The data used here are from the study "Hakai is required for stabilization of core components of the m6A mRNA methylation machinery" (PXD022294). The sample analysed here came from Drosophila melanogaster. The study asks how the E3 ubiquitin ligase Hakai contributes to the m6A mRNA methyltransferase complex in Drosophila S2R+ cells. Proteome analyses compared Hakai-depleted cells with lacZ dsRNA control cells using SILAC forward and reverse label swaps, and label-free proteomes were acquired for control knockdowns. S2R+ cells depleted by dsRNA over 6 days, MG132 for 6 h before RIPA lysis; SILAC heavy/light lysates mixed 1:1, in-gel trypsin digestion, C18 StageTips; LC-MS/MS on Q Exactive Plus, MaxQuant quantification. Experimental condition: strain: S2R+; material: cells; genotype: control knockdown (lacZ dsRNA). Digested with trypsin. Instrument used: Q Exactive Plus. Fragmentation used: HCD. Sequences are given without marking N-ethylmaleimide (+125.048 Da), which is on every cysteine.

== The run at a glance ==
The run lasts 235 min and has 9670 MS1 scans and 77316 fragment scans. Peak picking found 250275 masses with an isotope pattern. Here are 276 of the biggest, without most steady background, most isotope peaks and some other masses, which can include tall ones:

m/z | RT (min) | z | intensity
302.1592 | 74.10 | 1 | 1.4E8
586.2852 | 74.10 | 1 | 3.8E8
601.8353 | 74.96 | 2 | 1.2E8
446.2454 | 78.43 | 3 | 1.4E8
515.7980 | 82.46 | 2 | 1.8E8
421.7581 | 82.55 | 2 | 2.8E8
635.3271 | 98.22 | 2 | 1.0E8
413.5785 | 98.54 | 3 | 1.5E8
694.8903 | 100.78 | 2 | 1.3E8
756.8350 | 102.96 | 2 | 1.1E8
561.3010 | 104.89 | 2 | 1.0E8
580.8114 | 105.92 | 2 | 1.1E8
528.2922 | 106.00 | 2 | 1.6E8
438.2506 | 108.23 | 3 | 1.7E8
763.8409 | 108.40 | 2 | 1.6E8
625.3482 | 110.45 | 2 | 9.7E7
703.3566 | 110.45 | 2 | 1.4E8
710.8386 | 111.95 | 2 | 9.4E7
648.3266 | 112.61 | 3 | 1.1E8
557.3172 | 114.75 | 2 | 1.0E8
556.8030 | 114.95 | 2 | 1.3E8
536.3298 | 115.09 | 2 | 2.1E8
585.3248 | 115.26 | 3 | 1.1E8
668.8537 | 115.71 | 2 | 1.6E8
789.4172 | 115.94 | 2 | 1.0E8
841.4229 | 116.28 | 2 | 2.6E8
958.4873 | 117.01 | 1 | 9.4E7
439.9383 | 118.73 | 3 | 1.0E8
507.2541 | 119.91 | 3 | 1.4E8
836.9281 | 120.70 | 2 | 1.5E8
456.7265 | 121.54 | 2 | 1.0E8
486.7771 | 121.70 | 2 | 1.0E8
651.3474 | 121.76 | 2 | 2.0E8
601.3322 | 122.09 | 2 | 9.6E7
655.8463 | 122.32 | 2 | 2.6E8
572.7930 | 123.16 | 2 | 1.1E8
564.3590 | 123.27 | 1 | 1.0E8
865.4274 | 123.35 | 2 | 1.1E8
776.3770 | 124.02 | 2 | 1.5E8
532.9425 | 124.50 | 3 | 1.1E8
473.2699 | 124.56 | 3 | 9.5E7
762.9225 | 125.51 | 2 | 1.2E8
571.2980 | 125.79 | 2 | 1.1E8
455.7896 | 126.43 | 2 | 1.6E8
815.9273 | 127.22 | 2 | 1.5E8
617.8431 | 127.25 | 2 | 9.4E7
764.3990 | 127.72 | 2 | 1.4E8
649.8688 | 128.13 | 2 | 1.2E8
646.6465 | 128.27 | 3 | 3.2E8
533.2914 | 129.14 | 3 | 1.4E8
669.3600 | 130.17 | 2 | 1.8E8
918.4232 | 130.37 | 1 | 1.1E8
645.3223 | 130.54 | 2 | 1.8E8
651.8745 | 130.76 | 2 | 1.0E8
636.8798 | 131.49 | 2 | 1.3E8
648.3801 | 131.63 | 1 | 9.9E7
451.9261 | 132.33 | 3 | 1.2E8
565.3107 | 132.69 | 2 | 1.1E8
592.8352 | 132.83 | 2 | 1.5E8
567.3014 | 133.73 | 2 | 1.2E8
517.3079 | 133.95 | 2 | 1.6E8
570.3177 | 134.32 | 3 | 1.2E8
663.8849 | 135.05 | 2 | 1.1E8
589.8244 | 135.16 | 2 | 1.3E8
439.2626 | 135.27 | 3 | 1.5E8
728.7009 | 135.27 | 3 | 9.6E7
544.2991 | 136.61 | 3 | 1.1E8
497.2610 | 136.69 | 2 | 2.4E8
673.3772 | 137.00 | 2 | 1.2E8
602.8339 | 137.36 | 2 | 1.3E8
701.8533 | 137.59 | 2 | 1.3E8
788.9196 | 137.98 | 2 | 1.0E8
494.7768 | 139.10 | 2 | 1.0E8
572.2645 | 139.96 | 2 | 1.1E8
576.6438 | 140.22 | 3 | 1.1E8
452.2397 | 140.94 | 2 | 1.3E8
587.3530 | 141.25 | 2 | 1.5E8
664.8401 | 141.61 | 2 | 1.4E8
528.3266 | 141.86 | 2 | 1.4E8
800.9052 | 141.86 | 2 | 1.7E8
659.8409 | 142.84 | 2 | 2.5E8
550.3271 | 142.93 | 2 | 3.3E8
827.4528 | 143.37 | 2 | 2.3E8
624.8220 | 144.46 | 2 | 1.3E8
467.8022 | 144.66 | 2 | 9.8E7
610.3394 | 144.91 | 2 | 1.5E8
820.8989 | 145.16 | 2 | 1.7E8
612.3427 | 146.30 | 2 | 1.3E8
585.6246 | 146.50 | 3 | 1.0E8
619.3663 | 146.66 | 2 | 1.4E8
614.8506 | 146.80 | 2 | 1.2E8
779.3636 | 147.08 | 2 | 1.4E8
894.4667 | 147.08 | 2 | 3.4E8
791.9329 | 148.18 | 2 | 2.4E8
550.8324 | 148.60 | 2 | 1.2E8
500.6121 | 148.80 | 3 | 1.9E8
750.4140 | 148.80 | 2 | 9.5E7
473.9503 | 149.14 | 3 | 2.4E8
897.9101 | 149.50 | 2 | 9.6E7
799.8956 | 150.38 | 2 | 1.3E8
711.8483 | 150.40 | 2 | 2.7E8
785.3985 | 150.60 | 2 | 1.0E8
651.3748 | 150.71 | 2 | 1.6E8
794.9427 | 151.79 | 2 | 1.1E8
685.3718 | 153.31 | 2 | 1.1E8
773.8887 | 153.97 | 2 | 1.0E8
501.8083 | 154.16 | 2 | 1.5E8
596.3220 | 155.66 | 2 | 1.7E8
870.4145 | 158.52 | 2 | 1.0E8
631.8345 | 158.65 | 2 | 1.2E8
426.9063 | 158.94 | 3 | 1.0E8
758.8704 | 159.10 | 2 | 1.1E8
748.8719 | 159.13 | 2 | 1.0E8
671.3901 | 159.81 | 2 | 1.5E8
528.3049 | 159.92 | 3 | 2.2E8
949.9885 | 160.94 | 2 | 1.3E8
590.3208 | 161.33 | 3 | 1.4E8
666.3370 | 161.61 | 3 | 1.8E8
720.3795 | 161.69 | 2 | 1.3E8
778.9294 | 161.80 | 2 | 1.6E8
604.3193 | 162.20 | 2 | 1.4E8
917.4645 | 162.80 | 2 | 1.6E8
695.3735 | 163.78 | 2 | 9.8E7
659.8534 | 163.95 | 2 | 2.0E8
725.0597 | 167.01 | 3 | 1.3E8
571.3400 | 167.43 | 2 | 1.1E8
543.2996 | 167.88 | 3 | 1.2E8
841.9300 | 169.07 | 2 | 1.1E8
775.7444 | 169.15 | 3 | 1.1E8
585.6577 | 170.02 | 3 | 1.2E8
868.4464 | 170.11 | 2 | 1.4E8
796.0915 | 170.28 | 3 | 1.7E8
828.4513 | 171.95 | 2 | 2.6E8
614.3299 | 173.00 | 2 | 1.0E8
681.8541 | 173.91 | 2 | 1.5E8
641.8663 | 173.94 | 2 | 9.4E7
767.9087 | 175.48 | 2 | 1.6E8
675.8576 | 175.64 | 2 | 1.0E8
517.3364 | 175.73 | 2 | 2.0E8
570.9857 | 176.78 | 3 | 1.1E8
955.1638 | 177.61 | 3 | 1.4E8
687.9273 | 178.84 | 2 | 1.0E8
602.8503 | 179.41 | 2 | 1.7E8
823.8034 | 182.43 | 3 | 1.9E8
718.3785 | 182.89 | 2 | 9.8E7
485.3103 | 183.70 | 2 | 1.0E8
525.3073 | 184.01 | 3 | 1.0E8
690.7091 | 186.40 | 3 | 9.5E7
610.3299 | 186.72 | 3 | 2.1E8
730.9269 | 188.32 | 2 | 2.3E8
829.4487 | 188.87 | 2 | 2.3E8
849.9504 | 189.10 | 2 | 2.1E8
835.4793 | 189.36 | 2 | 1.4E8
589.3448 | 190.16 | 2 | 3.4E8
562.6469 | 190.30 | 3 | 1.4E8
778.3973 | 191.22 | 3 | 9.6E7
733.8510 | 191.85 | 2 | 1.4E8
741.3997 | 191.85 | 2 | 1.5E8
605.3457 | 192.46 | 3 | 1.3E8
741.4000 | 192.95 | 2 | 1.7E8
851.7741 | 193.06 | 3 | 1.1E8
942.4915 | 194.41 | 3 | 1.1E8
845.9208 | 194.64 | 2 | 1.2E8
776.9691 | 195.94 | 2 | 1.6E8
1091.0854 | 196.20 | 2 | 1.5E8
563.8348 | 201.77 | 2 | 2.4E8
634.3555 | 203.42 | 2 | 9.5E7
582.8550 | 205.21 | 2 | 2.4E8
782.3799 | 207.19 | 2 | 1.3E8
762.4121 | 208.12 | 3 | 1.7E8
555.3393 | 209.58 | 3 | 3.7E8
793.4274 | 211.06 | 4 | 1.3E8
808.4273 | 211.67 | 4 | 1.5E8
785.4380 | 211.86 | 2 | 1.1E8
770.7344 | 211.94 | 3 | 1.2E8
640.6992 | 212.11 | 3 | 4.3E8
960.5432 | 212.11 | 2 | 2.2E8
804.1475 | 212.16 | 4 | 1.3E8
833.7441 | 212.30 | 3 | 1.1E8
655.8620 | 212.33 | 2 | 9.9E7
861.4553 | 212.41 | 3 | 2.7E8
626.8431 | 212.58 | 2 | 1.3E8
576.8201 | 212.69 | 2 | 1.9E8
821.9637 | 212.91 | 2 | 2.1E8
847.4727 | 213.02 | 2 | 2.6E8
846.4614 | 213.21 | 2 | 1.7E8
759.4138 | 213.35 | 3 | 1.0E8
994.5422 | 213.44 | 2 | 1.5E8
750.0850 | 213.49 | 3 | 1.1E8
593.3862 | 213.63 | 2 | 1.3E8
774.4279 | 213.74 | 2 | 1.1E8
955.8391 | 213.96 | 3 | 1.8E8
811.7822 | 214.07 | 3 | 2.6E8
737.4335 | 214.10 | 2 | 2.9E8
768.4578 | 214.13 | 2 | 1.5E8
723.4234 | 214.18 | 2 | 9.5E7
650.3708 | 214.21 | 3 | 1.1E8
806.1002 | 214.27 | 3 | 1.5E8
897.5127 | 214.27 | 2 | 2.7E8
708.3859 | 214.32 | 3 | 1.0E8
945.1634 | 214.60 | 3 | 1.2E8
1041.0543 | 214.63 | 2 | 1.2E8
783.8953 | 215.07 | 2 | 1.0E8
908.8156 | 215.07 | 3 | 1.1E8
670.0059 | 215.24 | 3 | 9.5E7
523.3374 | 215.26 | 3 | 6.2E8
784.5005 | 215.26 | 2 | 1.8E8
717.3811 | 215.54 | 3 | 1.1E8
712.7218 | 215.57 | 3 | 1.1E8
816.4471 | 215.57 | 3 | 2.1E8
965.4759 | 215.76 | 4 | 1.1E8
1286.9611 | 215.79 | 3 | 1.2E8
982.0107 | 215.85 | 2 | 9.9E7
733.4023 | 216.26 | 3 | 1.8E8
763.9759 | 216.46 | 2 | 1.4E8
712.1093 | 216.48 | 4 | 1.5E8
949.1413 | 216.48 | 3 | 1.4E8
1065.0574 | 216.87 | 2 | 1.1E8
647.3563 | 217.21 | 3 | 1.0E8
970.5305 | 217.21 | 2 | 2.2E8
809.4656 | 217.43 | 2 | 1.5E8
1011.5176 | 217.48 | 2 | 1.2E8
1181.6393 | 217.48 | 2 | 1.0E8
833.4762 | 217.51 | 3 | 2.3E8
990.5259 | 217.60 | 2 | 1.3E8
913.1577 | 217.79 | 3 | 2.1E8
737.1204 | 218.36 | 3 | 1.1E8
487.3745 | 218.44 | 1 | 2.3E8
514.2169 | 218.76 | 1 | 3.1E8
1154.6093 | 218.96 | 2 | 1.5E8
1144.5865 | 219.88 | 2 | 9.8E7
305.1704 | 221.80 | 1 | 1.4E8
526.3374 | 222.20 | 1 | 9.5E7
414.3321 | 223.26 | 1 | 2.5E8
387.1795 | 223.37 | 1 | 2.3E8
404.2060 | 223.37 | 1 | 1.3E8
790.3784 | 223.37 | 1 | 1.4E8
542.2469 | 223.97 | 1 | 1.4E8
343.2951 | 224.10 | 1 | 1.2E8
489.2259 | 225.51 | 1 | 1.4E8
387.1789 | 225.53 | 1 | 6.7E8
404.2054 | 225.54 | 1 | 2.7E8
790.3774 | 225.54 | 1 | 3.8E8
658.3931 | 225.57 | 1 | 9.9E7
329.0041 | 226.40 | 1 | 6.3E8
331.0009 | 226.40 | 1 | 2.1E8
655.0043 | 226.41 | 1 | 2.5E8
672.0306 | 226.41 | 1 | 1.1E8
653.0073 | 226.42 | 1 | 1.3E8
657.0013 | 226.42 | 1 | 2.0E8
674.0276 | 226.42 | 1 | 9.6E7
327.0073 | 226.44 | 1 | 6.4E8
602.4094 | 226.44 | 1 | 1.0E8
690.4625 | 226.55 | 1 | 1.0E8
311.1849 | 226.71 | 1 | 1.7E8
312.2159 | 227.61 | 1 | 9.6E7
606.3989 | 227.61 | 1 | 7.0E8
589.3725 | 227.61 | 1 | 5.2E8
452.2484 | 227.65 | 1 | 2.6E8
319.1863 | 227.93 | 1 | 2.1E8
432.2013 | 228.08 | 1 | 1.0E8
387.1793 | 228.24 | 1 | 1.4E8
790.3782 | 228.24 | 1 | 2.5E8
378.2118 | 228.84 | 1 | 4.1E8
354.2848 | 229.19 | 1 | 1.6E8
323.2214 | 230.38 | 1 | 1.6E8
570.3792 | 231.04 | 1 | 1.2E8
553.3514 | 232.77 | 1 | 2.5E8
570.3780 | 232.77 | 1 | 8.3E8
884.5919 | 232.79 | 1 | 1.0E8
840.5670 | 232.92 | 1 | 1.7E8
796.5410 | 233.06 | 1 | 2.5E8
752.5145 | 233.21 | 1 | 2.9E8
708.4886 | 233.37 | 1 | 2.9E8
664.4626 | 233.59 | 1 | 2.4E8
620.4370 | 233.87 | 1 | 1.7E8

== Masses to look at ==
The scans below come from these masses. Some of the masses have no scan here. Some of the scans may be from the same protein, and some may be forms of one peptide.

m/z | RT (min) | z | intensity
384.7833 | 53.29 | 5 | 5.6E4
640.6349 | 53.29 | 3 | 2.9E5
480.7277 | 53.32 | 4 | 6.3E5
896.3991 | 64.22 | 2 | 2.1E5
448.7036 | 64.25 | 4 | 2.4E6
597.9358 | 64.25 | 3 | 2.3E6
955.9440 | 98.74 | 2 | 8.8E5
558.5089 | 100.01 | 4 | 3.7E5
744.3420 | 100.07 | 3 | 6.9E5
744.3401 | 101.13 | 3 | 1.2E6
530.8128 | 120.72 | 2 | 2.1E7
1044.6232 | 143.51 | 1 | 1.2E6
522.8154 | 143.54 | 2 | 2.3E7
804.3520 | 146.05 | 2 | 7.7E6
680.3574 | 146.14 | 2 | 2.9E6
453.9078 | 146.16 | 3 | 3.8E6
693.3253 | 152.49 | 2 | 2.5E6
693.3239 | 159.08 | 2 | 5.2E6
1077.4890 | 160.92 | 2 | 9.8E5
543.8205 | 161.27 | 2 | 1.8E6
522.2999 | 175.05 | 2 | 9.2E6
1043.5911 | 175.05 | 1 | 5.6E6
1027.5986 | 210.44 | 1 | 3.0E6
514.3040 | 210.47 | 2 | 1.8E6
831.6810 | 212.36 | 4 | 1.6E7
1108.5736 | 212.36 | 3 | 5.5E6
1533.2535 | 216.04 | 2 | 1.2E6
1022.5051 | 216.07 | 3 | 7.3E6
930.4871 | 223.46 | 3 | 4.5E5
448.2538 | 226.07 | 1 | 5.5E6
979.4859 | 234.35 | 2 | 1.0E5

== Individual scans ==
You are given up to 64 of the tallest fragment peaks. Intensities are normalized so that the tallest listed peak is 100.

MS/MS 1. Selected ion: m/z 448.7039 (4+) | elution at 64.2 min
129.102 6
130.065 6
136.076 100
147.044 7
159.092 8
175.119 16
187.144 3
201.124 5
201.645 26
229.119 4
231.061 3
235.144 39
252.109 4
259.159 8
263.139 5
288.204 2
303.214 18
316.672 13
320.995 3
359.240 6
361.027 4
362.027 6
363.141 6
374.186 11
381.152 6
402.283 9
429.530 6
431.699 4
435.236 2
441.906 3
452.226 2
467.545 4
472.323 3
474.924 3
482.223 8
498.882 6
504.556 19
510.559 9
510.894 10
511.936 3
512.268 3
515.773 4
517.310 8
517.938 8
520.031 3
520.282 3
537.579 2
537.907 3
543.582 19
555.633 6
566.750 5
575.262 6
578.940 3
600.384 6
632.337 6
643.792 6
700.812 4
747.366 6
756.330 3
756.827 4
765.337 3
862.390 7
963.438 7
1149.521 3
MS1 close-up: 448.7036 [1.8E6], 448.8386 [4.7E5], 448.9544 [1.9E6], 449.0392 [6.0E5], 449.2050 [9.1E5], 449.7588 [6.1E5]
Peak assignments: 175.119 = y1; 303.214 = y2; 402.283 = y3; 201.645 = y3(2+); 517.310 = y4; 259.159 = y4(2+); 632.337 = y5; 316.672 = y5(2+); 747.366 = y6; 374.186 = y6(2+); 862.390 = y7; 431.699 = y7(2+); 963.438 = y8; 482.223 = y8(2+); 1149.521 = y9; 575.262 = y9(2+); 643.792 = y10(2+); 429.530 = y10(3+); 700.812 = y11(2+); 467.545 = y11(3+); 765.337 = y12(2+); 510.559 = y12(3+); 543.582 = y13(3+); 263.139 = b2; 566.750 = y9-NH3(2+); 756.330 = y12-H2O(2+); 756.827 = y12-NH3(2+); 235.144 = a2; 201.124 = int(VE-CO); 229.119 = int(VE); 231.061 = int(DD); 252.109 = int(NH); 363.141 = int(ENH-H2O); 381.152 = int(ENH); 136.076 = Y immonium; 159.092 = W immonium; 510.894 = y12(3+) isotope
Top hit: YVENHWTDDDDVKR
Confidence: confident, 99%

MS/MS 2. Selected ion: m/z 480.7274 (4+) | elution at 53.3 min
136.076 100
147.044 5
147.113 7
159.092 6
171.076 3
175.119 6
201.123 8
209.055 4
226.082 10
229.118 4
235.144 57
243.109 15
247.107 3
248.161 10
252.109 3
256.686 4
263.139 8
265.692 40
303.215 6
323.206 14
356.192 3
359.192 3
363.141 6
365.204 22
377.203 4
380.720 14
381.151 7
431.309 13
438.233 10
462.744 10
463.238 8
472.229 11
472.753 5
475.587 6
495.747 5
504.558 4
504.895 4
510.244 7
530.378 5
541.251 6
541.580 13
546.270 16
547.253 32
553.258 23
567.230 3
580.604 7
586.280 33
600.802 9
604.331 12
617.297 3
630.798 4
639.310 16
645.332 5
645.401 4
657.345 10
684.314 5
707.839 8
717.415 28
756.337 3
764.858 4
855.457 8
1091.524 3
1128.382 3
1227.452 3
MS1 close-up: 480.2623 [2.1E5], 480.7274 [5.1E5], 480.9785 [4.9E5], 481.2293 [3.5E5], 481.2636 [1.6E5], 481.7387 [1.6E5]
Compared with scan 1, this peptide measures about 128.09 Da heavier. The peaks in common include that scan's b2. Shifted by that mass, divided by the ion's charge: that scan's y1 to 303.215 (y2 here), y2 to 431.309 (y3 here), y3 to 530.378 (y4 here), y3(2+) to 265.692 (y4(2+) here), y4 to 645.401 (y5 here).
Peak assignments: 147.113 = y1; 303.215 = y2; 431.309 = y3; 530.378 = y4; 265.692 = y4(2+); 645.401 = y5; 323.206 = y5(2+); 380.720 = y6(2+); 438.233 = y7(2+); 495.747 = y8(2+); 1091.524 = y9; 546.270 = y9(2+); 639.310 = y10(2+); 707.839 = y11(2+); 472.229 = y11(3+); 764.858 = y12(2+); 510.244 = y12(3+); 553.258 = y13(3+); 586.280 = y14(3+); 263.139 = b2; 630.798 = y10-NH3(2+); 235.144 = a2; 201.123 = int(VE-CO); 229.118 = int(VE); 252.109 = int(NH); 363.141 = int(ENH-H2O); 381.151 = int(ENH); 567.230 = int(ENHW); 136.076 = Y immonium; 159.092 = W immonium
Top hit: YVENHWTDDDDVKRK
Confidence: confident, 99%

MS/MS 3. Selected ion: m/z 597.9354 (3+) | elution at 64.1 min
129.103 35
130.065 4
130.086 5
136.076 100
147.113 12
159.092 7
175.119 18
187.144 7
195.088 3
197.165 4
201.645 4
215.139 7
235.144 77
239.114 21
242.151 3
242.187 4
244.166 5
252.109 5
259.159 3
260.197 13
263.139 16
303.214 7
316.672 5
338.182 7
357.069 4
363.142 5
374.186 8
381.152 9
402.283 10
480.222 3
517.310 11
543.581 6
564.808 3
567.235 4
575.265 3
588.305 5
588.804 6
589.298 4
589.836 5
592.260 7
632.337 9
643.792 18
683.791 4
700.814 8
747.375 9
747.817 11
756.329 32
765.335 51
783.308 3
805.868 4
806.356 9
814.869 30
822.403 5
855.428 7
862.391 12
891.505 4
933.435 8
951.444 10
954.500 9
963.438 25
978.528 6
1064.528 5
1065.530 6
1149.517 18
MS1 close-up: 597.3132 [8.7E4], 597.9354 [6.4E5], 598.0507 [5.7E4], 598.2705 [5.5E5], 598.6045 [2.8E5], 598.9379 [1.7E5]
Same neutral mass as scan 1, at another charge and at about the same time. Recurring here: scan 1's y7, y8, y9, y9(2+), y10(2+), y11(2+), y12(2+) and y13(3+).
Peak assignments: 175.119 = y1; 303.214 = y2; 402.283 = y3; 201.645 = y3(2+); 517.310 = y4; 259.159 = y4(2+); 632.337 = y5; 316.672 = y5(2+); 374.186 = y6(2+); 862.391 = y7; 963.438 = y8; 1149.517 = y9; 575.265 = y9(2+); 643.792 = y10(2+); 700.814 = y11(2+); 765.335 = y12(2+); 814.869 = y13(2+); 543.581 = y13(3+); 263.139 = b2; 756.329 = y12-H2O(2+); 805.868 = y13-H2O(2+); 806.356 = y13-NH3(2+); 235.144 = a2; 592.260 = prec-NH3(3+); 252.109 = int(NH); 363.142 = int(ENH-H2O); 381.152 = int(ENH); 480.222 = int(VENH); 567.235 = int(ENHW); 136.076 = Y immonium; 159.092 = W immonium
Top hit: YVENHWTDDDDVKR
Confidence: confident, 99%

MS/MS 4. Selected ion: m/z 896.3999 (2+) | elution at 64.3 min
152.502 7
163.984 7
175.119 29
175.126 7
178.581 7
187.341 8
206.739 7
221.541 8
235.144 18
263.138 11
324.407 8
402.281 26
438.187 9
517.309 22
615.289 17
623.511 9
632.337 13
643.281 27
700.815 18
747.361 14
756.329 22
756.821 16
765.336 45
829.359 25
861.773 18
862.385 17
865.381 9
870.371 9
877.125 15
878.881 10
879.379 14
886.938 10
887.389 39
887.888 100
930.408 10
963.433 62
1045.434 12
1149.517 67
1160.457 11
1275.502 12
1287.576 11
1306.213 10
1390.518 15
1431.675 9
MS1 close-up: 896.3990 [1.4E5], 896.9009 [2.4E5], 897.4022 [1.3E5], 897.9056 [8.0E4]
Same neutral mass as scan 3, in a different charge state and at about the same time. The peaks in common include that scan's y3, y4, y5, y7, y8, y9, y11(2+) and y12(2+).
Peak assignments: 175.119 = y1; 402.281 = y3; 517.309 = y4; 632.337 = y5; 747.361 = y6; 862.385 = y7; 963.433 = y8; 1149.517 = y9; 700.815 = y11(2+); 765.336 = y12(2+); 263.138 = b2; 643.281 = b5; 829.359 = b6; 930.408 = b7; 1045.434 = b8; 1160.457 = b9; 1275.502 = b10; 1390.518 = b11; 756.329 = y12-H2O(2+); 756.821 = y12-NH3(2+); 235.144 = a2; 615.289 = a5; 887.389 = prec-H2O(2+); 887.888 = prec-NH3(2+); 438.187 = int(NHW)
Top hit: YVENHWTDDDDVKR
Confidence: confident, 99%

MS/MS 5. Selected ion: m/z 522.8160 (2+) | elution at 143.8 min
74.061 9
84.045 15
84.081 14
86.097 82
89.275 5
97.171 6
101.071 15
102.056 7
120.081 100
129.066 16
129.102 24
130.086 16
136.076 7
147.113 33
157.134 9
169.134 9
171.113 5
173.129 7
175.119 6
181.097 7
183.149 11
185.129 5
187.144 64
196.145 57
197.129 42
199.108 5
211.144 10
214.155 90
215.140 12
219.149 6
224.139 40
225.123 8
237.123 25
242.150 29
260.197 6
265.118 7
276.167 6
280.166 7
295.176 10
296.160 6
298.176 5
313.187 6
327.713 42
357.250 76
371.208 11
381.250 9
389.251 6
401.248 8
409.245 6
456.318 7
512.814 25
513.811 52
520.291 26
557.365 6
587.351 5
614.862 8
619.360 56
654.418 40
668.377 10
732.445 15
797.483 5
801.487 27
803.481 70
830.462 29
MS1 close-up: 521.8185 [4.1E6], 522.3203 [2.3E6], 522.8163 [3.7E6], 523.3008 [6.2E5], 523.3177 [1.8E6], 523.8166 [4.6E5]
Peak assignments: 175.119 = y1; 276.167 = y2; 389.251 = y3; 520.291 = y4; 619.360 = y5; 732.445 = y6; 803.481 = y7; 242.150 = b2; 313.187 = b3; 224.139 = b2-H2O; 225.123 = b2-NH3; 295.176 = b3-H2O; 296.160 = b3-NH3; 409.245 = b4-NH3; 101.071 = a1; 214.155 = a2; 513.811 = prec-H2O(2+); 74.061 = T immonium; 84.045 = Q-NH3 immonium; 86.097 = L/I immonium
Top hit: QIAIVMLTR
Confidence: confident, 99%

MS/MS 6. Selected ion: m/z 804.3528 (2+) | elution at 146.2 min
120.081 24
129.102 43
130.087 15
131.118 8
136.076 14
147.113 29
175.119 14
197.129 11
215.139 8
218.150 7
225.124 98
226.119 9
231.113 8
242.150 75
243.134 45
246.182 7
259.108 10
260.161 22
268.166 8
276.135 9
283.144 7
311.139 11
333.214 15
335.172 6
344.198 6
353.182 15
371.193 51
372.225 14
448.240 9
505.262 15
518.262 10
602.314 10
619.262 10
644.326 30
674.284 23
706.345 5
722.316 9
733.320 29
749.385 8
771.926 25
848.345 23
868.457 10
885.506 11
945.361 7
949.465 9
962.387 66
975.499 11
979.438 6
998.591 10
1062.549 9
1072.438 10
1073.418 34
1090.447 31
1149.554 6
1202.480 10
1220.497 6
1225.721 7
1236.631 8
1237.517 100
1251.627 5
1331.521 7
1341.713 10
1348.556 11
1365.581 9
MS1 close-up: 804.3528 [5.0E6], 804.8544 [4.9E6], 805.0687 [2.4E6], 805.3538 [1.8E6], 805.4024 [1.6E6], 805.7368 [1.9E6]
Peak assignments: 147.113 = y1; 246.182 = y2; 333.214 = y3; 448.240 = y4; 505.262 = y5; 733.320 = y6; 848.345 = y7; 962.387 = y8; 1090.447 = y9; 1237.517 = y10; 619.262 = y10(2+); 1365.581 = y11; 243.134 = b2; 371.193 = b3; 518.262 = b4; 129.102 = y1-H2O; 130.087 = y1-NH3; 945.361 = y8-NH3; 1072.438 = y9-H2O; 1073.418 = y9-NH3; 1220.497 = y10-NH3; 1348.556 = y11-NH3; 674.284 = y11-H2O(2+); 225.124 = b2-H2O; 353.182 = b3-H2O; 215.139 = a2; 242.150 = int(LQ); 276.135 = int(QF); 120.081 = F immonium
Top hit: [Acetyl]-SLQFQNDCGDSVK
Confidence: confident, 99%
Apparently also in the isolation window: YGDKEIEGSPFKLEAFPTGEAK, charge 3, m/z 805.07; its peaks: 218.150 = y2; 602.314 = y6; 706.345 = b6; 749.385 = y7; 949.465 = y9; 979.438 = b9; 1062.549 = y10

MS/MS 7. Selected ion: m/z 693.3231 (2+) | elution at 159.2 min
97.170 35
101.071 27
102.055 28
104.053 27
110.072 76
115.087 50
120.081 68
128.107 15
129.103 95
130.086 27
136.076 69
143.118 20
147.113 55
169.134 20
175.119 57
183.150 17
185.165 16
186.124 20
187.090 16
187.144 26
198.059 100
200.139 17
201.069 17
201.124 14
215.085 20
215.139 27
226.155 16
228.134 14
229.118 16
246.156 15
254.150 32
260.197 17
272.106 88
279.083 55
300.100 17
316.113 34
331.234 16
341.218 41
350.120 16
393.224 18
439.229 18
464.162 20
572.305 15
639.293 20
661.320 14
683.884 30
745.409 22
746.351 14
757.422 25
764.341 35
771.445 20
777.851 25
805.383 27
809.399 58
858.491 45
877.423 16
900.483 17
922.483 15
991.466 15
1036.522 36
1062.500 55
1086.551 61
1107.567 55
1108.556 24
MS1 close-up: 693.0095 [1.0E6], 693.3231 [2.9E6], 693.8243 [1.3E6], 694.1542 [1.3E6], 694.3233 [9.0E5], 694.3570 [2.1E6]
Peak assignments: 147.113 = y1; 260.197 = y2; 331.234 = y3; 771.445 = y6; 900.483 = y7; 1086.551 = y9; 300.100 = b2; 129.103 = y1-H2O; 130.086 = y1-NH3; 272.106 = a2; 102.055 = E immonium
Top hit: ACGEECVIAIK
Confidence: confident, 99%

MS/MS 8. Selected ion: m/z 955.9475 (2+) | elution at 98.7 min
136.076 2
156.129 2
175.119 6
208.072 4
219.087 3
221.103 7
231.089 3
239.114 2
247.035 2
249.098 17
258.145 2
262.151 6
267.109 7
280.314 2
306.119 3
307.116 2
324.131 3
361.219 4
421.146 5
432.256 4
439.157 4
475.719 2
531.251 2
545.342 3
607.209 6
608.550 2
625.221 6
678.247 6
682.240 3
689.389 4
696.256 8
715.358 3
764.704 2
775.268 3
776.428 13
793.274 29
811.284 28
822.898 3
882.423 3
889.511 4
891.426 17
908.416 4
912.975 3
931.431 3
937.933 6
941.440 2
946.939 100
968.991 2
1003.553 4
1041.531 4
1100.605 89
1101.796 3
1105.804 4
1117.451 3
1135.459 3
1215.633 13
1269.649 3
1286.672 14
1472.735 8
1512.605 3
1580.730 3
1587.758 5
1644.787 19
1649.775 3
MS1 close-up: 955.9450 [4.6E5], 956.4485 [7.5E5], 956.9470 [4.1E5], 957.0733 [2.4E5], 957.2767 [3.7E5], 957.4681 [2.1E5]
Peak assignments: none
Top hit: none found

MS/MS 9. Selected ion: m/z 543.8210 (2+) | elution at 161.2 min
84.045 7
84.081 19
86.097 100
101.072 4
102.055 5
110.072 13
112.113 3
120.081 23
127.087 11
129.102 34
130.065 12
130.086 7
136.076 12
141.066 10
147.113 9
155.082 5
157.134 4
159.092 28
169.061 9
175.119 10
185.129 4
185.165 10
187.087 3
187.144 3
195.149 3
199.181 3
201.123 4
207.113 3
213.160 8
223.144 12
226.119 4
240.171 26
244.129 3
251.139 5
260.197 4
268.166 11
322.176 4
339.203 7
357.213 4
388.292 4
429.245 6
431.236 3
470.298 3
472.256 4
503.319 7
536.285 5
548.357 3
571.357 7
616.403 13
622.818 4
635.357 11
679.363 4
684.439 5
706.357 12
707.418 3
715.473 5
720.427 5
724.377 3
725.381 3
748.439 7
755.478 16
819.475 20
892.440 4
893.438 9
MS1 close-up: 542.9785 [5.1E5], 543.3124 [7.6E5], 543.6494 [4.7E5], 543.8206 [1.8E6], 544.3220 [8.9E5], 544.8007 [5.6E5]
Peak assignments: 175.119 = y1; 536.285 = y4; 635.357 = y5; 748.439 = y6; 819.475 = y7; 155.082 = b1; 268.166 = b2; 339.203 = b3; 571.357 = y5-CH4SO; 684.439 = y6-CH4SO; 755.478 = y7-CH4SO; 251.139 = b2-NH3; 322.176 = b3-NH3; 127.087 = a1; 240.171 = a2; 84.045 = Q-NH3 immonium; 86.097 = L/I immonium; 101.072 = Q immonium
Top hit: [Delta:H(2)C(2)]-QIAIVM[Oxidation]LTR
Confidence: fairly confident, 85%
Other contenders: something else - doubtful, 15%

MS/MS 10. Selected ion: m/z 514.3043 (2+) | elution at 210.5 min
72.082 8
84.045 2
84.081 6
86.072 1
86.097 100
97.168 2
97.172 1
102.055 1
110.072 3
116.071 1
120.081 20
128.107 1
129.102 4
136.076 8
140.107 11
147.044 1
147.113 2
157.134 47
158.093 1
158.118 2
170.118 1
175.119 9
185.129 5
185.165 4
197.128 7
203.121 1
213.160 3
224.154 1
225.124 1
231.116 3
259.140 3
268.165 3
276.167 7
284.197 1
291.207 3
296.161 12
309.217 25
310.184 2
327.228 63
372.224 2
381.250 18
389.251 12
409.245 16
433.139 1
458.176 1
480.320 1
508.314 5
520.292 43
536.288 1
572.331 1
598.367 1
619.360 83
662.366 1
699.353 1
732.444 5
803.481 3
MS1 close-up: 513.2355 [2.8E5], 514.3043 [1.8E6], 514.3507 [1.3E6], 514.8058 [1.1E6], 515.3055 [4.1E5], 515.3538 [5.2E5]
Relative to scan 5, the neutral mass is about 17.02 Da lighter. Shared peaks include scan 5's y1, y2, y3, y4, y5, y6 and y7. Shifted by that mass: that scan's b2 to 225.124, b3 to 296.161.
Peak assignments: 175.119 = y1; 276.167 = y2; 389.251 = y3; 520.292 = y4; 619.360 = y5; 310.184 = y5(2+); 732.444 = y6; 803.481 = y7; 225.124 = b2; 296.161 = b3; 409.245 = b4; 508.314 = b5; 158.093 = y1-NH3; 259.140 = y2-NH3; 372.224 = y3-NH3; 84.045 = a1; 197.128 = a2; 268.165 = a3; 381.250 = a4; 480.320 = a5; 157.134 = int(IA-CO); 185.129 = int(IA); 185.165 = int(IV-CO); 203.121 = int(VM-CO); 213.160 = int(IV); 231.116 = int(VM); 284.197 = int(AIV); 72.082 = V immonium; 86.097 = L/I immonium
Top hit: [Gln->pyro-Glu]-QIAIVMLTR
Confidence: confident, 99%

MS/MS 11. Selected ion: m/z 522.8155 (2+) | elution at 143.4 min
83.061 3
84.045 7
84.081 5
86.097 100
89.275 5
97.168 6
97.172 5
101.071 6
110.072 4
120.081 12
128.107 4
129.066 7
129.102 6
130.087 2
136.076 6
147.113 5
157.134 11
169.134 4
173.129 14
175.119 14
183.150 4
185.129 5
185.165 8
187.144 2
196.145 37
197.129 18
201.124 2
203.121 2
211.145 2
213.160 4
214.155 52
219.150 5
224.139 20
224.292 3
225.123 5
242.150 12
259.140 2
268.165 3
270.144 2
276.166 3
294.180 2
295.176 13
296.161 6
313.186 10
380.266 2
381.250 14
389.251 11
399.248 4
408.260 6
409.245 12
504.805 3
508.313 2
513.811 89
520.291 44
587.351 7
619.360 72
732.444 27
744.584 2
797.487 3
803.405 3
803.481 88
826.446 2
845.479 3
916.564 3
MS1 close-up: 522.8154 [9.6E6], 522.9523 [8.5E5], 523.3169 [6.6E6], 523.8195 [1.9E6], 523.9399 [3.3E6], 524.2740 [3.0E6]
The same precursor as scan 5 and at about the same time. Recurring here: scan 5's b3, y1, y2, y3, y4, y5, y6 and y7.
Peak assignments: 175.119 = y1; 276.166 = y2; 389.251 = y3; 520.291 = y4; 619.360 = y5; 732.444 = y6; 803.481 = y7; 916.564 = y8; 242.150 = b2; 313.186 = b3; 259.140 = y2-NH3; 224.139 = b2-H2O; 225.123 = b2-NH3; 295.176 = b3-H2O; 296.161 = b3-NH3; 408.260 = b4-H2O; 409.245 = b4-NH3; 508.313 = b5-NH3; 101.071 = a1; 214.155 = a2; 513.811 = prec-H2O(2+); 157.134 = int(IA-CO); 185.129 = int(IA); 185.165 = int(IV-CO); 213.160 = int(IV); 84.045 = Q-NH3 immonium; 86.097 = L/I immonium
Top hit: QIAIVMLTR
Confidence: confident, 99%

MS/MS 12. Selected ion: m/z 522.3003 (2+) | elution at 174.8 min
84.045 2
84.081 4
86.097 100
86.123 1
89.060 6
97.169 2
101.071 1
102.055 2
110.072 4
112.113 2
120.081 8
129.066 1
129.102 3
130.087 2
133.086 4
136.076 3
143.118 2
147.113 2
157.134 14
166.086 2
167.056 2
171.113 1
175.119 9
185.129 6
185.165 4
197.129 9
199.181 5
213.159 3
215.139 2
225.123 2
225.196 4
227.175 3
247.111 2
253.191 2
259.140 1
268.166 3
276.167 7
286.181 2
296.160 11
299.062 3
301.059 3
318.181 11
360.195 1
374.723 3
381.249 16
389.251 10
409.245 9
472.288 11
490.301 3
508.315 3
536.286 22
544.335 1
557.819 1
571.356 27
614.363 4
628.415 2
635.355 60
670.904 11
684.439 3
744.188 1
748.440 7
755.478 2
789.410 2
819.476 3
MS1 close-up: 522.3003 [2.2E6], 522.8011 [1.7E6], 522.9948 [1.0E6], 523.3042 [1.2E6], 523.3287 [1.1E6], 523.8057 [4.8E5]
Against scan 10, this peptide measures about 15.99 Da heavier. Shared peaks include that scan's b2, b3, b4, b5, y1, y2 and y3. Shifted by that mass, divided by the ion's charge: scan 10's y4 to 536.286, y5 to 635.355, y5(2+) to 318.181, y6 to 748.440, y7 to 819.476.
Peak assignments: 175.119 = y1; 276.167 = y2; 389.251 = y3; 536.286 = y4; 635.355 = y5; 318.181 = y5(2+); 748.440 = y6; 374.723 = y6(2+); 819.476 = y7; 225.123 = b2; 296.160 = b3; 409.245 = b4; 508.315 = b5; 259.140 = y2-NH3; 472.288 = y4-CH4SO; 571.356 = y5-CH4SO; 286.181 = y5-CH4SO(2+); 684.439 = y6-CH4SO; 755.478 = y7-CH4SO; 490.301 = b5-H2O; 84.045 = a1; 197.129 = a2; 268.166 = a3; 381.249 = a4; 157.134 = int(IA-CO); 185.129 = int(IA); 185.165 = int(IV-CO); 213.159 = int(IV); 215.139 = int(LT); 247.111 = int(VM[Oxidation]); 360.195 = int(IVM[Oxidation]); 86.097 = L/I immonium; 101.071 = Q immonium
Top hit: [Gln->pyro-Glu]-QIAIVM[Oxidation]LTR
Confidence: confident, 99%

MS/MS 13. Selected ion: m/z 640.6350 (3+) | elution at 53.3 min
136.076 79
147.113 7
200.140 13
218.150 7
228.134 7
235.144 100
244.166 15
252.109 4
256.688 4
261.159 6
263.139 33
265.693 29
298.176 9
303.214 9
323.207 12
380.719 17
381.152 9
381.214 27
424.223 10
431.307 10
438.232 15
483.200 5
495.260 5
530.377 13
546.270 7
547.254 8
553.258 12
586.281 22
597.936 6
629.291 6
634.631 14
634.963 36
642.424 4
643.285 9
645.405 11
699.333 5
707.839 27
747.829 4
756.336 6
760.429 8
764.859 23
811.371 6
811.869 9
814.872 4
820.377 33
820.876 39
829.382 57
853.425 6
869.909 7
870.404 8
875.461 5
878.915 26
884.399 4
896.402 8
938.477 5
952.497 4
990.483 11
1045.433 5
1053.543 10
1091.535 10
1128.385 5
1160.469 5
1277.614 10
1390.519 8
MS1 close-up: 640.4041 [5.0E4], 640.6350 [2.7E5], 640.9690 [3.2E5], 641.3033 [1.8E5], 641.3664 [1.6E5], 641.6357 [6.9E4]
Same neutral mass as scan 2, in a different charge state and at about the same time. Shared peaks include scan 2's y6(2+), y7(2+), y9, y9(2+), y11(2+), y12(2+), y13(3+) and y14(3+).
Peak assignments: 147.113 = y1; 303.214 = y2; 431.307 = y3; 530.377 = y4; 265.693 = y4(2+); 645.405 = y5; 323.207 = y5(2+); 760.429 = y6; 380.719 = y6(2+); 875.461 = y7; 438.232 = y7(2+); 990.483 = y8; 1091.535 = y9; 546.270 = y9(2+); 1277.614 = y10; 707.839 = y11(2+); 764.859 = y12(2+); 829.382 = y13(2+); 553.258 = y13(3+); 878.915 = y14(2+); 586.281 = y14(3+); 263.139 = b2; 643.285 = b5; 1045.433 = b8; 1160.469 = b9; 1390.519 = b11; 699.333 = y11-NH3(2+); 820.377 = y13-H2O(2+); 820.876 = y13-NH3(2+); 869.909 = y14-H2O(2+); 870.404 = y14-NH3(2+); 235.144 = a2; 634.631 = prec-H2O(3+); 634.963 = prec-NH3(3+); 252.109 = int(NH); 381.152 = int(ENH); 136.076 = Y immonium
Top hit: YVENHWTDDDDVKRK
Confidence: confident, 99%

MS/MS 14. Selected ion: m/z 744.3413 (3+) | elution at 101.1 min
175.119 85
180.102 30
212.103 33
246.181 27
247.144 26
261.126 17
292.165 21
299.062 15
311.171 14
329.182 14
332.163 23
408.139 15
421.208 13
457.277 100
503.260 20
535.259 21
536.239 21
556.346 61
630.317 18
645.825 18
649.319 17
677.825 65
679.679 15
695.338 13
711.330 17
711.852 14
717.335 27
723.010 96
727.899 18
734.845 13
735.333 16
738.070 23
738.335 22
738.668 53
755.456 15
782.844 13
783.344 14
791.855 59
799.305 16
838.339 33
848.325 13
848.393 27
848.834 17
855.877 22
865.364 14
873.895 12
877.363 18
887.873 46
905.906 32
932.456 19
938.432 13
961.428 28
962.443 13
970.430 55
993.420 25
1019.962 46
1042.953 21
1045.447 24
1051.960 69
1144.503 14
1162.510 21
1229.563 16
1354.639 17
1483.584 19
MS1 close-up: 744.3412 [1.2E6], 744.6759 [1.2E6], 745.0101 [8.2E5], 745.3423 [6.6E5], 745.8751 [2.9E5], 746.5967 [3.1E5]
Peak assignments: 246.181 = y2; 457.277 = y4; 556.346 = y5; 932.456 = y8; 535.259 = y9(2+); 1354.639 = y12; 677.825 = y12(2+); 791.855 = y13(2+); 848.393 = y14(2+); 905.906 = y15(2+); 970.430 = y16(2+); 1051.960 = y17(2+); 292.165 = b2; 421.208 = b3; 536.239 = b4; 649.319 = b5; 1162.510 = b9; 838.339 = b13(2+); 887.873 = b14(2+); 993.420 = b16(2+); 1042.953 = b17(2+); 503.260 = y9-CH4SO(2+); 645.825 = y12-CH4SO(2+); 782.844 = y13-H2O(2+); 783.344 = y13-NH3(2+); 938.432 = y16-CH4SO(2+); 961.428 = y16-H2O(2+); 1019.962 = y17-CH4SO(2+); 1144.503 = b9-H2O; 723.010 = prec-CH4SO(3+); 738.335 = prec-H2O(3+); 738.668 = prec-NH3(3+); 212.103 = int(PN); 311.171 = int(VPN); 408.139 = int(YED)
Top hit: KYEDICPSTHNM[Oxidation]DVPNVK
Confidence: confident, 99%

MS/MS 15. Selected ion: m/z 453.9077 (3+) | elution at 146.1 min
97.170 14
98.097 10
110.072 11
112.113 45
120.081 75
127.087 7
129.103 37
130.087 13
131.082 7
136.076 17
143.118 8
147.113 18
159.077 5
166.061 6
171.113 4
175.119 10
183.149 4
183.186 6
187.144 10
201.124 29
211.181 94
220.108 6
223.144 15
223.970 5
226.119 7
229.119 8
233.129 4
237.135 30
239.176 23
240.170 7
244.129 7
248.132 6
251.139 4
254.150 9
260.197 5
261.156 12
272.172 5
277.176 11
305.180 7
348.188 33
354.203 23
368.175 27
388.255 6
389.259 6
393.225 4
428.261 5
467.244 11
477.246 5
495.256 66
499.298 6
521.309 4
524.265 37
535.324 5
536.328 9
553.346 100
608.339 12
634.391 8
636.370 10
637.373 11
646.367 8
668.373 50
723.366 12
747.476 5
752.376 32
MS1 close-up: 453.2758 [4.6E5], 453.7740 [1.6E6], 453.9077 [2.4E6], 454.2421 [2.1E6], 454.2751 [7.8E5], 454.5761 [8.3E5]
Peak assignments: 147.113 = y1; 261.156 = y2; 131.082 = y2(2+); 348.188 = y3; 495.256 = y4; 248.132 = y4(2+); 608.339 = y5; 723.366 = y6; 237.135 = b2; 368.175 = b3; 467.244 = b4; 524.265 = b5; 752.376 = b7; 129.103 = y1-H2O; 130.087 = y1-NH3; 244.129 = y2-NH3; 477.246 = y4-H2O; 110.072 = H immonium; 120.081 = F immonium
Top hit: VHMVGIDIFSNK
Confidence: confident, 99%

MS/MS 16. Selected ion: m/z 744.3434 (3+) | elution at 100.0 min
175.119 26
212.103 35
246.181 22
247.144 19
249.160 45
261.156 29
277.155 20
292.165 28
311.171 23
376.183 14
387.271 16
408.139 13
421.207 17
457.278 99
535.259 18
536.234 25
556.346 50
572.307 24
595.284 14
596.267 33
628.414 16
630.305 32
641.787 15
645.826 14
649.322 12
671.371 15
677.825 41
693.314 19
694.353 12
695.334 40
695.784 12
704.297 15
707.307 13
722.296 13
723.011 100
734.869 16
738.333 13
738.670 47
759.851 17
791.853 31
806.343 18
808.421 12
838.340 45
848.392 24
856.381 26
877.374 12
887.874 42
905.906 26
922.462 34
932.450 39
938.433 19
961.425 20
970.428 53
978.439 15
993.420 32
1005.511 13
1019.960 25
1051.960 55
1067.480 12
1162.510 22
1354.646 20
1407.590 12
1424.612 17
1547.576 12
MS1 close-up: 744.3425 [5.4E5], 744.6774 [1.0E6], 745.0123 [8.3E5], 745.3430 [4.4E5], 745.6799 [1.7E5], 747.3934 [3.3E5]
The same precursor as scan 14. Shared peaks include scan 14's y9(2+), y12, y12(2+), y13(2+), y14(2+), y15(2+), y16(2+) and y17(2+).
Peak assignments: 246.181 = y2; 457.278 = y4; 556.346 = y5; 671.371 = y6; 932.450 = y8; 535.259 = y9(2+); 1354.646 = y12; 677.825 = y12(2+); 791.853 = y13(2+); 848.392 = y14(2+); 905.906 = y15(2+); 970.428 = y16(2+); 1051.960 = y17(2+); 292.165 = b2; 421.207 = b3; 536.234 = b4; 649.322 = b5; 877.374 = b6; 1162.510 = b9; 707.307 = b11(2+); 838.340 = b13(2+); 887.874 = b14(2+); 993.420 = b16(2+); 1005.511 = y9-CH4SO; 645.826 = y12-CH4SO(2+); 759.851 = y13-CH4SO(2+); 938.433 = y16-CH4SO(2+); 961.425 = y16-H2O(2+); 1019.960 = y17-CH4SO(2+); 723.011 = prec-CH4SO(3+); 738.333 = prec-H2O(3+); 738.670 = prec-NH3(3+); 212.103 = int(PN); 311.171 = int(VPN); 408.139 = int(YED)
Top hit: KYEDICPSTHNM[Oxidation]DVPNVK
Confidence: confident, 99%

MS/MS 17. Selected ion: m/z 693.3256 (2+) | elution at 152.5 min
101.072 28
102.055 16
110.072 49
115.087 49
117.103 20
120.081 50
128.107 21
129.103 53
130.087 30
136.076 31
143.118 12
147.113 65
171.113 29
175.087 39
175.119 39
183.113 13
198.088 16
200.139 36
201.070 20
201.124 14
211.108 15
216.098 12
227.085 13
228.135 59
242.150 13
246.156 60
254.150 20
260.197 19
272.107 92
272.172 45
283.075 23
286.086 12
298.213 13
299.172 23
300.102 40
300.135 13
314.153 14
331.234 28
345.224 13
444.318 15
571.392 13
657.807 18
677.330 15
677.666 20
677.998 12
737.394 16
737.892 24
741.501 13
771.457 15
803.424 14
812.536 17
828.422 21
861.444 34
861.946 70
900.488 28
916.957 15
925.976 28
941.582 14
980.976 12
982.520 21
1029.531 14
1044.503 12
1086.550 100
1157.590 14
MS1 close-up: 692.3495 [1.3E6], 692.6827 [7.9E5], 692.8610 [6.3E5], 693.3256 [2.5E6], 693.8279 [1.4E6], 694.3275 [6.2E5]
The same precursor as scan 7, but 7 min earlier. Recurring here: scan 7's b2, y1, y2, y3, y7 and y9.
Peak assignments: 147.113 = y1; 260.197 = y2; 331.234 = y3; 444.318 = y4; 900.488 = y7; 1029.531 = y8; 1086.550 = y9; 657.807 = y10(2+); 300.102 = b2; 129.103 = y1-H2O; 130.087 = y1-NH3; 272.107 = a2; 298.213 = int(IAI); 102.055 = E immonium
Top hit: ACGEECVIAIK
Confidence: confident, 99%

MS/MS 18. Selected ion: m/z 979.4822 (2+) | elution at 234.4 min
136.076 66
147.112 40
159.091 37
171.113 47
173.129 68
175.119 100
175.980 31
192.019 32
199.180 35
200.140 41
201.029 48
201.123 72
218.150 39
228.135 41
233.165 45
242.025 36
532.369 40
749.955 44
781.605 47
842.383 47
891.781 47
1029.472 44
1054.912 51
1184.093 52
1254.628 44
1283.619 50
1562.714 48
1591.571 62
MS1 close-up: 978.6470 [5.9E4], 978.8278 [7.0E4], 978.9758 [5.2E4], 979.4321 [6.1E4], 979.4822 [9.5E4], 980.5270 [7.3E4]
Peak assignments: none
Top hit: not identified

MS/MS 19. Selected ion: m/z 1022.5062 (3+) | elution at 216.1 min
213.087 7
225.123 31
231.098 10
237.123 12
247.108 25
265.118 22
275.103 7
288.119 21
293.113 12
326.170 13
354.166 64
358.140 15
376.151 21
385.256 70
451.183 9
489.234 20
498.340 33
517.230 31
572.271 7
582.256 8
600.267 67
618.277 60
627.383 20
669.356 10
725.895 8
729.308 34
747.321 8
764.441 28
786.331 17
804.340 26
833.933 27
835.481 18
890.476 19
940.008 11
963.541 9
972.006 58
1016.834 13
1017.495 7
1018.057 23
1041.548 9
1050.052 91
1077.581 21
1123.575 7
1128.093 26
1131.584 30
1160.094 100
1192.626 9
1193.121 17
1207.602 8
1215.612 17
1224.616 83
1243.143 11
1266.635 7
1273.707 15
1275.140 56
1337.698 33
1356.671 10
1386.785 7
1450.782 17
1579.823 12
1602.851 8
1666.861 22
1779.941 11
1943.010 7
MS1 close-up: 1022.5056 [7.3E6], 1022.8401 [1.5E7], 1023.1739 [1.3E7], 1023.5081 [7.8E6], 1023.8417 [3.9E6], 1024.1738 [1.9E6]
Peak assignments: 385.256 = y3; 498.340 = y4; 627.383 = y5; 764.441 = y6; 835.481 = y7; 963.541 = y8; 1077.581 = y9; 1224.616 = y10; 1337.698 = y11; 669.356 = y11(2+); 1450.782 = y12; 725.895 = y12(2+); 1579.823 = y13; 1666.861 = y14; 833.933 = y14(2+); 1779.941 = y15; 890.476 = y15(2+); 1943.010 = y16; 972.006 = y16(2+); 1050.052 = y18(2+); 1131.584 = y19(2+); 1160.094 = y20(2+); 1275.140 = y22(2+); 1356.671 = y23(2+); 225.123 = b2; 354.166 = b3; 517.230 = b4; 618.277 = b5; 747.321 = b6; 804.340 = b7; 1273.707 = y11-CH4SO; 1386.785 = y12-CH4SO; 1602.851 = y14-CH4SO; 940.008 = y16-CH4SO(2+); 1018.057 = y18-CH4SO(2+); 1041.548 = y18-NH3(2+); 1128.093 = y20-CH4SO(2+); 1215.612 = y21-H2O(2+); 1243.143 = y22-CH4SO(2+); 1266.635 = y22-NH3(2+); 600.267 = b5-H2O; 729.308 = b6-H2O; 786.331 = b7-H2O; 326.170 = a3; 489.234 = a4; 1016.834 = prec-NH3(3+); 213.087 = int(TE-H2O); 231.098 = int(TE); 237.123 = int(YT-CO); 247.108 = int(YT-H2O); 265.118 = int(YT); 275.103 = int(EY-H2O); 288.119 = int(TEG); 293.113 = int(EY); 451.183 = int(YTEG)
Top hit: [Gln->pyro-Glu]-QLEYTEGYGVYLSEIIM[Oxidation]NQAHELPLR
Confidence: confident, 99%

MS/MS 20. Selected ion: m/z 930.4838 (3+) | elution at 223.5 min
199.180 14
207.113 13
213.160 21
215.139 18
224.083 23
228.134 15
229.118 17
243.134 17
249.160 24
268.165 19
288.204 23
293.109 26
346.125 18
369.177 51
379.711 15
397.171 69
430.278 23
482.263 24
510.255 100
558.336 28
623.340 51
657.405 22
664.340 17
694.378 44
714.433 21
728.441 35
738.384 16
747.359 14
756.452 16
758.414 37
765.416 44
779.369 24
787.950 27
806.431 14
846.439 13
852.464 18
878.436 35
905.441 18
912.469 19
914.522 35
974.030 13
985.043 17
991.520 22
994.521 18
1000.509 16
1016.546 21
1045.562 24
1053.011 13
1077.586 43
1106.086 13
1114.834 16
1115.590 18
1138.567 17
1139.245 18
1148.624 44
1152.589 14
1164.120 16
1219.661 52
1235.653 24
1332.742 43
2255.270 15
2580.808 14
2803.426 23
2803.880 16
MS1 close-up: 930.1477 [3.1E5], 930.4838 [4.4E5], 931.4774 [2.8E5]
Peak assignments: none
Top hit: unidentified

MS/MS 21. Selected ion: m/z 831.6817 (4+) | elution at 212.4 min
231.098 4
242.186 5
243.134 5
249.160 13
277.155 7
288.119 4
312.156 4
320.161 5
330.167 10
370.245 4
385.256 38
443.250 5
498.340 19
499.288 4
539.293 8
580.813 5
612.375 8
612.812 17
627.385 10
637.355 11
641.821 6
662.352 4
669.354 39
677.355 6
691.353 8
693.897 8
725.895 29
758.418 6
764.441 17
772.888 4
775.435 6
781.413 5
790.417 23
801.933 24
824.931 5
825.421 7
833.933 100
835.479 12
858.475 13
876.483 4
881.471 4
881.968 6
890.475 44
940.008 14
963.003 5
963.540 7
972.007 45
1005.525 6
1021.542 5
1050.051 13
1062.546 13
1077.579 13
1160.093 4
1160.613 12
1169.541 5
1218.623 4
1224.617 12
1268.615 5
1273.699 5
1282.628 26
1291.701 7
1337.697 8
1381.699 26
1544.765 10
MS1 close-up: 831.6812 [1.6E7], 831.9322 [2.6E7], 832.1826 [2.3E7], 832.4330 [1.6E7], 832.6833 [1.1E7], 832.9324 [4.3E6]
Compared with scan 19, this peptide measures about 258.20 Da heavier. Recurring here: scan 19's y11, y11(2+), y12(2+), y14(2+), y15(2+), y16(2+), y18(2+) and y20(2+). Moved by the same mass: that scan's b3 to 612.375 (b5 here), b4 to 775.435 (b6 here), b5 to 876.483 (b7 here), b6 to 1005.525 (b8 here), b7 to 1062.546 (b9 here).
Peak assignments: 385.256 = y3; 498.340 = y4; 627.385 = y5; 764.441 = y6; 835.479 = y7; 963.540 = y8; 1077.579 = y9; 539.293 = y9(2+); 1224.617 = y10; 612.812 = y10(2+); 1337.697 = y11; 669.354 = y11(2+); 725.895 = y12(2+); 790.417 = y13(2+); 833.933 = y14(2+); 890.475 = y15(2+); 972.007 = y16(2+); 1021.542 = y17(2+); 1050.051 = y18(2+); 1160.093 = y20(2+); 242.186 = b2; 370.245 = b3; 612.375 = b5; 775.435 = b6; 876.483 = b7; 1005.525 = b8; 1062.546 = b9; 1282.628 = b11; 641.821 = b11(2+); 1381.699 = b12; 691.353 = b12(2+); 1544.765 = b13; 772.888 = b13(2+); 1160.613 = y10-CH4SO; 580.813 = y10-CH4SO(2+); 1273.699 = y11-CH4SO; 637.355 = y11-CH4SO(2+); 693.897 = y12-CH4SO(2+); 758.418 = y13-CH4SO(2+); 781.413 = y13-H2O(2+); 801.933 = y14-CH4SO(2+); 824.931 = y14-H2O(2+); 825.421 = y14-NH3(2+); 881.471 = y15-H2O(2+); 881.968 = y15-NH3(2+); 940.008 = y16-CH4SO(2+); 963.003 = y16-H2O(2+); 858.475 = b7-H2O; 231.098 = int(TE); 243.134 = int(LE); 249.160 = int(YL-CO); 277.155 = int(YL); 288.119 = int(TEG); 312.156 = int(LSE-H2O); 320.161 = int(YGV); 330.167 = int(LSE); 443.250 = int(LSEI); 499.288 = int(KQLE)
Top hit: IKQLEYTEGYGVYLSEIIM[Oxidation]NQAHELPLR
Confidence: confident, 99%

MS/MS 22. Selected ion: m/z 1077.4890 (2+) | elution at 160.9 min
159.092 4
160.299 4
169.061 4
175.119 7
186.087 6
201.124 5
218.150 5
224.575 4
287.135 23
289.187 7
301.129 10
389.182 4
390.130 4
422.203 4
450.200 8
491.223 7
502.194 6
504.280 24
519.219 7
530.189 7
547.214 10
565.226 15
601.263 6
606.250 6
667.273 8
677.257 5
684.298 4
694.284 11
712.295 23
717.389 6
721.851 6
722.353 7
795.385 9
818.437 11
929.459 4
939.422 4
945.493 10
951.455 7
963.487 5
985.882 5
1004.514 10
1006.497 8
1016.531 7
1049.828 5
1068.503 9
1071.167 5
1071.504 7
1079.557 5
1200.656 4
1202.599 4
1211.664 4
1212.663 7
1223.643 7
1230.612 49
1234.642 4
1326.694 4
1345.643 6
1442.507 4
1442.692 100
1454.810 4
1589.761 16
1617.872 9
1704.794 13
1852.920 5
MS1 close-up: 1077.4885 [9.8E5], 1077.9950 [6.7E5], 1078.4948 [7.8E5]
Peak assignments: 218.150 = y2; 289.187 = y3; 504.280 = y5; 717.389 = y7; 818.437 = y8; 1004.514 = y9; 1230.612 = y11; 1345.643 = y12; 1442.692 = y13; 721.851 = y13(2+); 1589.761 = y14; 795.385 = y14(2+); 1704.794 = y15; 287.135 = b3; 450.200 = b4; 565.226 = b5; 712.295 = b6; 201.124 = y2-NH3; 547.214 = b5-H2O; 694.284 = b6-H2O; 422.203 = a4; 684.298 = a6; 186.087 = int(GQ); 159.092 = W immonium; 722.353 = y13(2+) isotope
Top hit: TGQYDFPDPEWTNVSQAAK
Confidence: confident, 99%

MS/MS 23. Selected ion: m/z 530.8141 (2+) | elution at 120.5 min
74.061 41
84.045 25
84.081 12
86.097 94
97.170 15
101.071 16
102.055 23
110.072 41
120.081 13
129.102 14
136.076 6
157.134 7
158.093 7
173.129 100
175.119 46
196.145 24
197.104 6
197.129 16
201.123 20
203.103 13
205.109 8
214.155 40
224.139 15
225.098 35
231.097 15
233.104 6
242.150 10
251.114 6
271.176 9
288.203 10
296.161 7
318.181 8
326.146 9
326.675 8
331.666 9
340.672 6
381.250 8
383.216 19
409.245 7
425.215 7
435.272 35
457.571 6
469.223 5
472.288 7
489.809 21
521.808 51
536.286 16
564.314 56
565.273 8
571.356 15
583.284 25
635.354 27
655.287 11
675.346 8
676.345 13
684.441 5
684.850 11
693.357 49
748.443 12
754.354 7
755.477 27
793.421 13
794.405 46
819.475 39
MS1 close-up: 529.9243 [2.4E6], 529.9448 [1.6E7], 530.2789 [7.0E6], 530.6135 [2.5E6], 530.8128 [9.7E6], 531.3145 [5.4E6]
Against scan 5, this peptide measures about 16.00 Da heavier. The peaks in common include that scan's b2 and y1. Shifted by that mass: scan 5's y4 to 536.286, y5 to 635.354, y6 to 748.443, y7 to 819.475.
Peak assignments: 175.119 = y1; 536.286 = y4; 635.354 = y5; 318.181 = y5(2+); 748.443 = y6; 819.475 = y7; 242.150 = b2; 158.093 = y1-NH3; 472.288 = y4-CH4SO; 571.356 = y5-CH4SO; 684.441 = y6-CH4SO; 755.477 = y7-CH4SO; 224.139 = b2-H2O; 296.161 = b3-NH3; 409.245 = b4-NH3; 101.071 = a1; 214.155 = a2; 521.808 = prec-H2O(2+); 74.061 = T immonium; 84.045 = Q-NH3 immonium; 86.097 = L/I immonium
Top hit: QIAIVM[Oxidation]LTR
Confidence: confident, 98%

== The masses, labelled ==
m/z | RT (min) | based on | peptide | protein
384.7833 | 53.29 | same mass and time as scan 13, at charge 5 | YVENHWTDDDDVKRK | Ipo9
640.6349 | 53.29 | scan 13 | YVENHWTDDDDVKRK | Ipo9
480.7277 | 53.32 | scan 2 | YVENHWTDDDDVKRK | Ipo9
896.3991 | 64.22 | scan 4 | YVENHWTDDDDVKR | Ipo9
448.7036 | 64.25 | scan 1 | YVENHWTDDDDVKR | Ipo9
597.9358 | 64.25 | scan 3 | YVENHWTDDDDVKR | Ipo9
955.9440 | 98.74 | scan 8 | unknown | -
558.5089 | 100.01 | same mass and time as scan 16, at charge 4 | KYEDICPSTHNM[Oxidation]DVPNVK | eEF5
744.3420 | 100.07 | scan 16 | KYEDICPSTHNM[Oxidation]DVPNVK | eEF5
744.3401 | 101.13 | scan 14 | KYEDICPSTHNM[Oxidation]DVPNVK | eEF5
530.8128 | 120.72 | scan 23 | QIAIVM[Oxidation]LTR | Ipo9
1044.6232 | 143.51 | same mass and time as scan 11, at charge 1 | QIAIVMLTR | Ipo9
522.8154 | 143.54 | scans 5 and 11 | QIAIVMLTR | Ipo9
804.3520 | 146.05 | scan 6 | [Acetyl]-SLQFQNDCGDSVK | Ipo9
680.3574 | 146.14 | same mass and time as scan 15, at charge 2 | VHMVGIDIFSNK | eEF5
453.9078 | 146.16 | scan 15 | VHMVGIDIFSNK | eEF5
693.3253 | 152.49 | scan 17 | ACGEECVIAIK | eEF5
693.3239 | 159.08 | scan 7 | ACGEECVIAIK | eEF5
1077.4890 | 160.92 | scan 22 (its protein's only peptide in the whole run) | TGQYDFPDPEWTNVSQAAK | MAPk-Ak2 (rests on one peptide)
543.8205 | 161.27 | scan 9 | [Delta:H(2)C(2)]-QIAIVM[Oxidation]LTR | Ipo9
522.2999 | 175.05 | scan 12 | [Gln->pyro-Glu]-QIAIVM[Oxidation]LTR | Ipo9
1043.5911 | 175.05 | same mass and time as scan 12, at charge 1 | [Gln->pyro-Glu]-QIAIVM[Oxidation]LTR | Ipo9
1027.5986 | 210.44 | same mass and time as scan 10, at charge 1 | [Gln->pyro-Glu]-QIAIVMLTR | Ipo9
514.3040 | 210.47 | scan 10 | [Gln->pyro-Glu]-QIAIVMLTR | Ipo9
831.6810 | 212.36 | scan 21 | IKQLEYTEGYGVYLSEIIM[Oxidation]NQAHELPLR | Ipo9
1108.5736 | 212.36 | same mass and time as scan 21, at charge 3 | IKQLEYTEGYGVYLSEIIM[Oxidation]NQAHELPLR | Ipo9
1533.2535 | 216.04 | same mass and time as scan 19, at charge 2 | [Gln->pyro-Glu]-QLEYTEGYGVYLSEIIM[Oxidation]NQAHELPLR | Ipo9
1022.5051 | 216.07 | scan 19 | [Gln->pyro-Glu]-QLEYTEGYGVYLSEIIM[Oxidation]NQAHELPLR | Ipo9
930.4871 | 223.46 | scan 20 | unknown | -
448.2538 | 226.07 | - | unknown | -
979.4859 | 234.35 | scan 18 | unknown | -

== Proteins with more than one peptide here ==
- Scans 1, 2, 3, 4, 5, 6, 9, 10, 11, 12, 13, 19, 21 and 23: 6 peptides of Importin-9 (Ipo9, Q9VGP4). These scans cover residues 2-14 and 39-90 of its 1018 residues.
- Scans 7, 14, 15, 16 and 17: 3 peptides of Eukaryotic translation initiation factor 5A (eEF5, Q9GU68). These scans cover residues 57-86 and 142-152 of its 159 residues.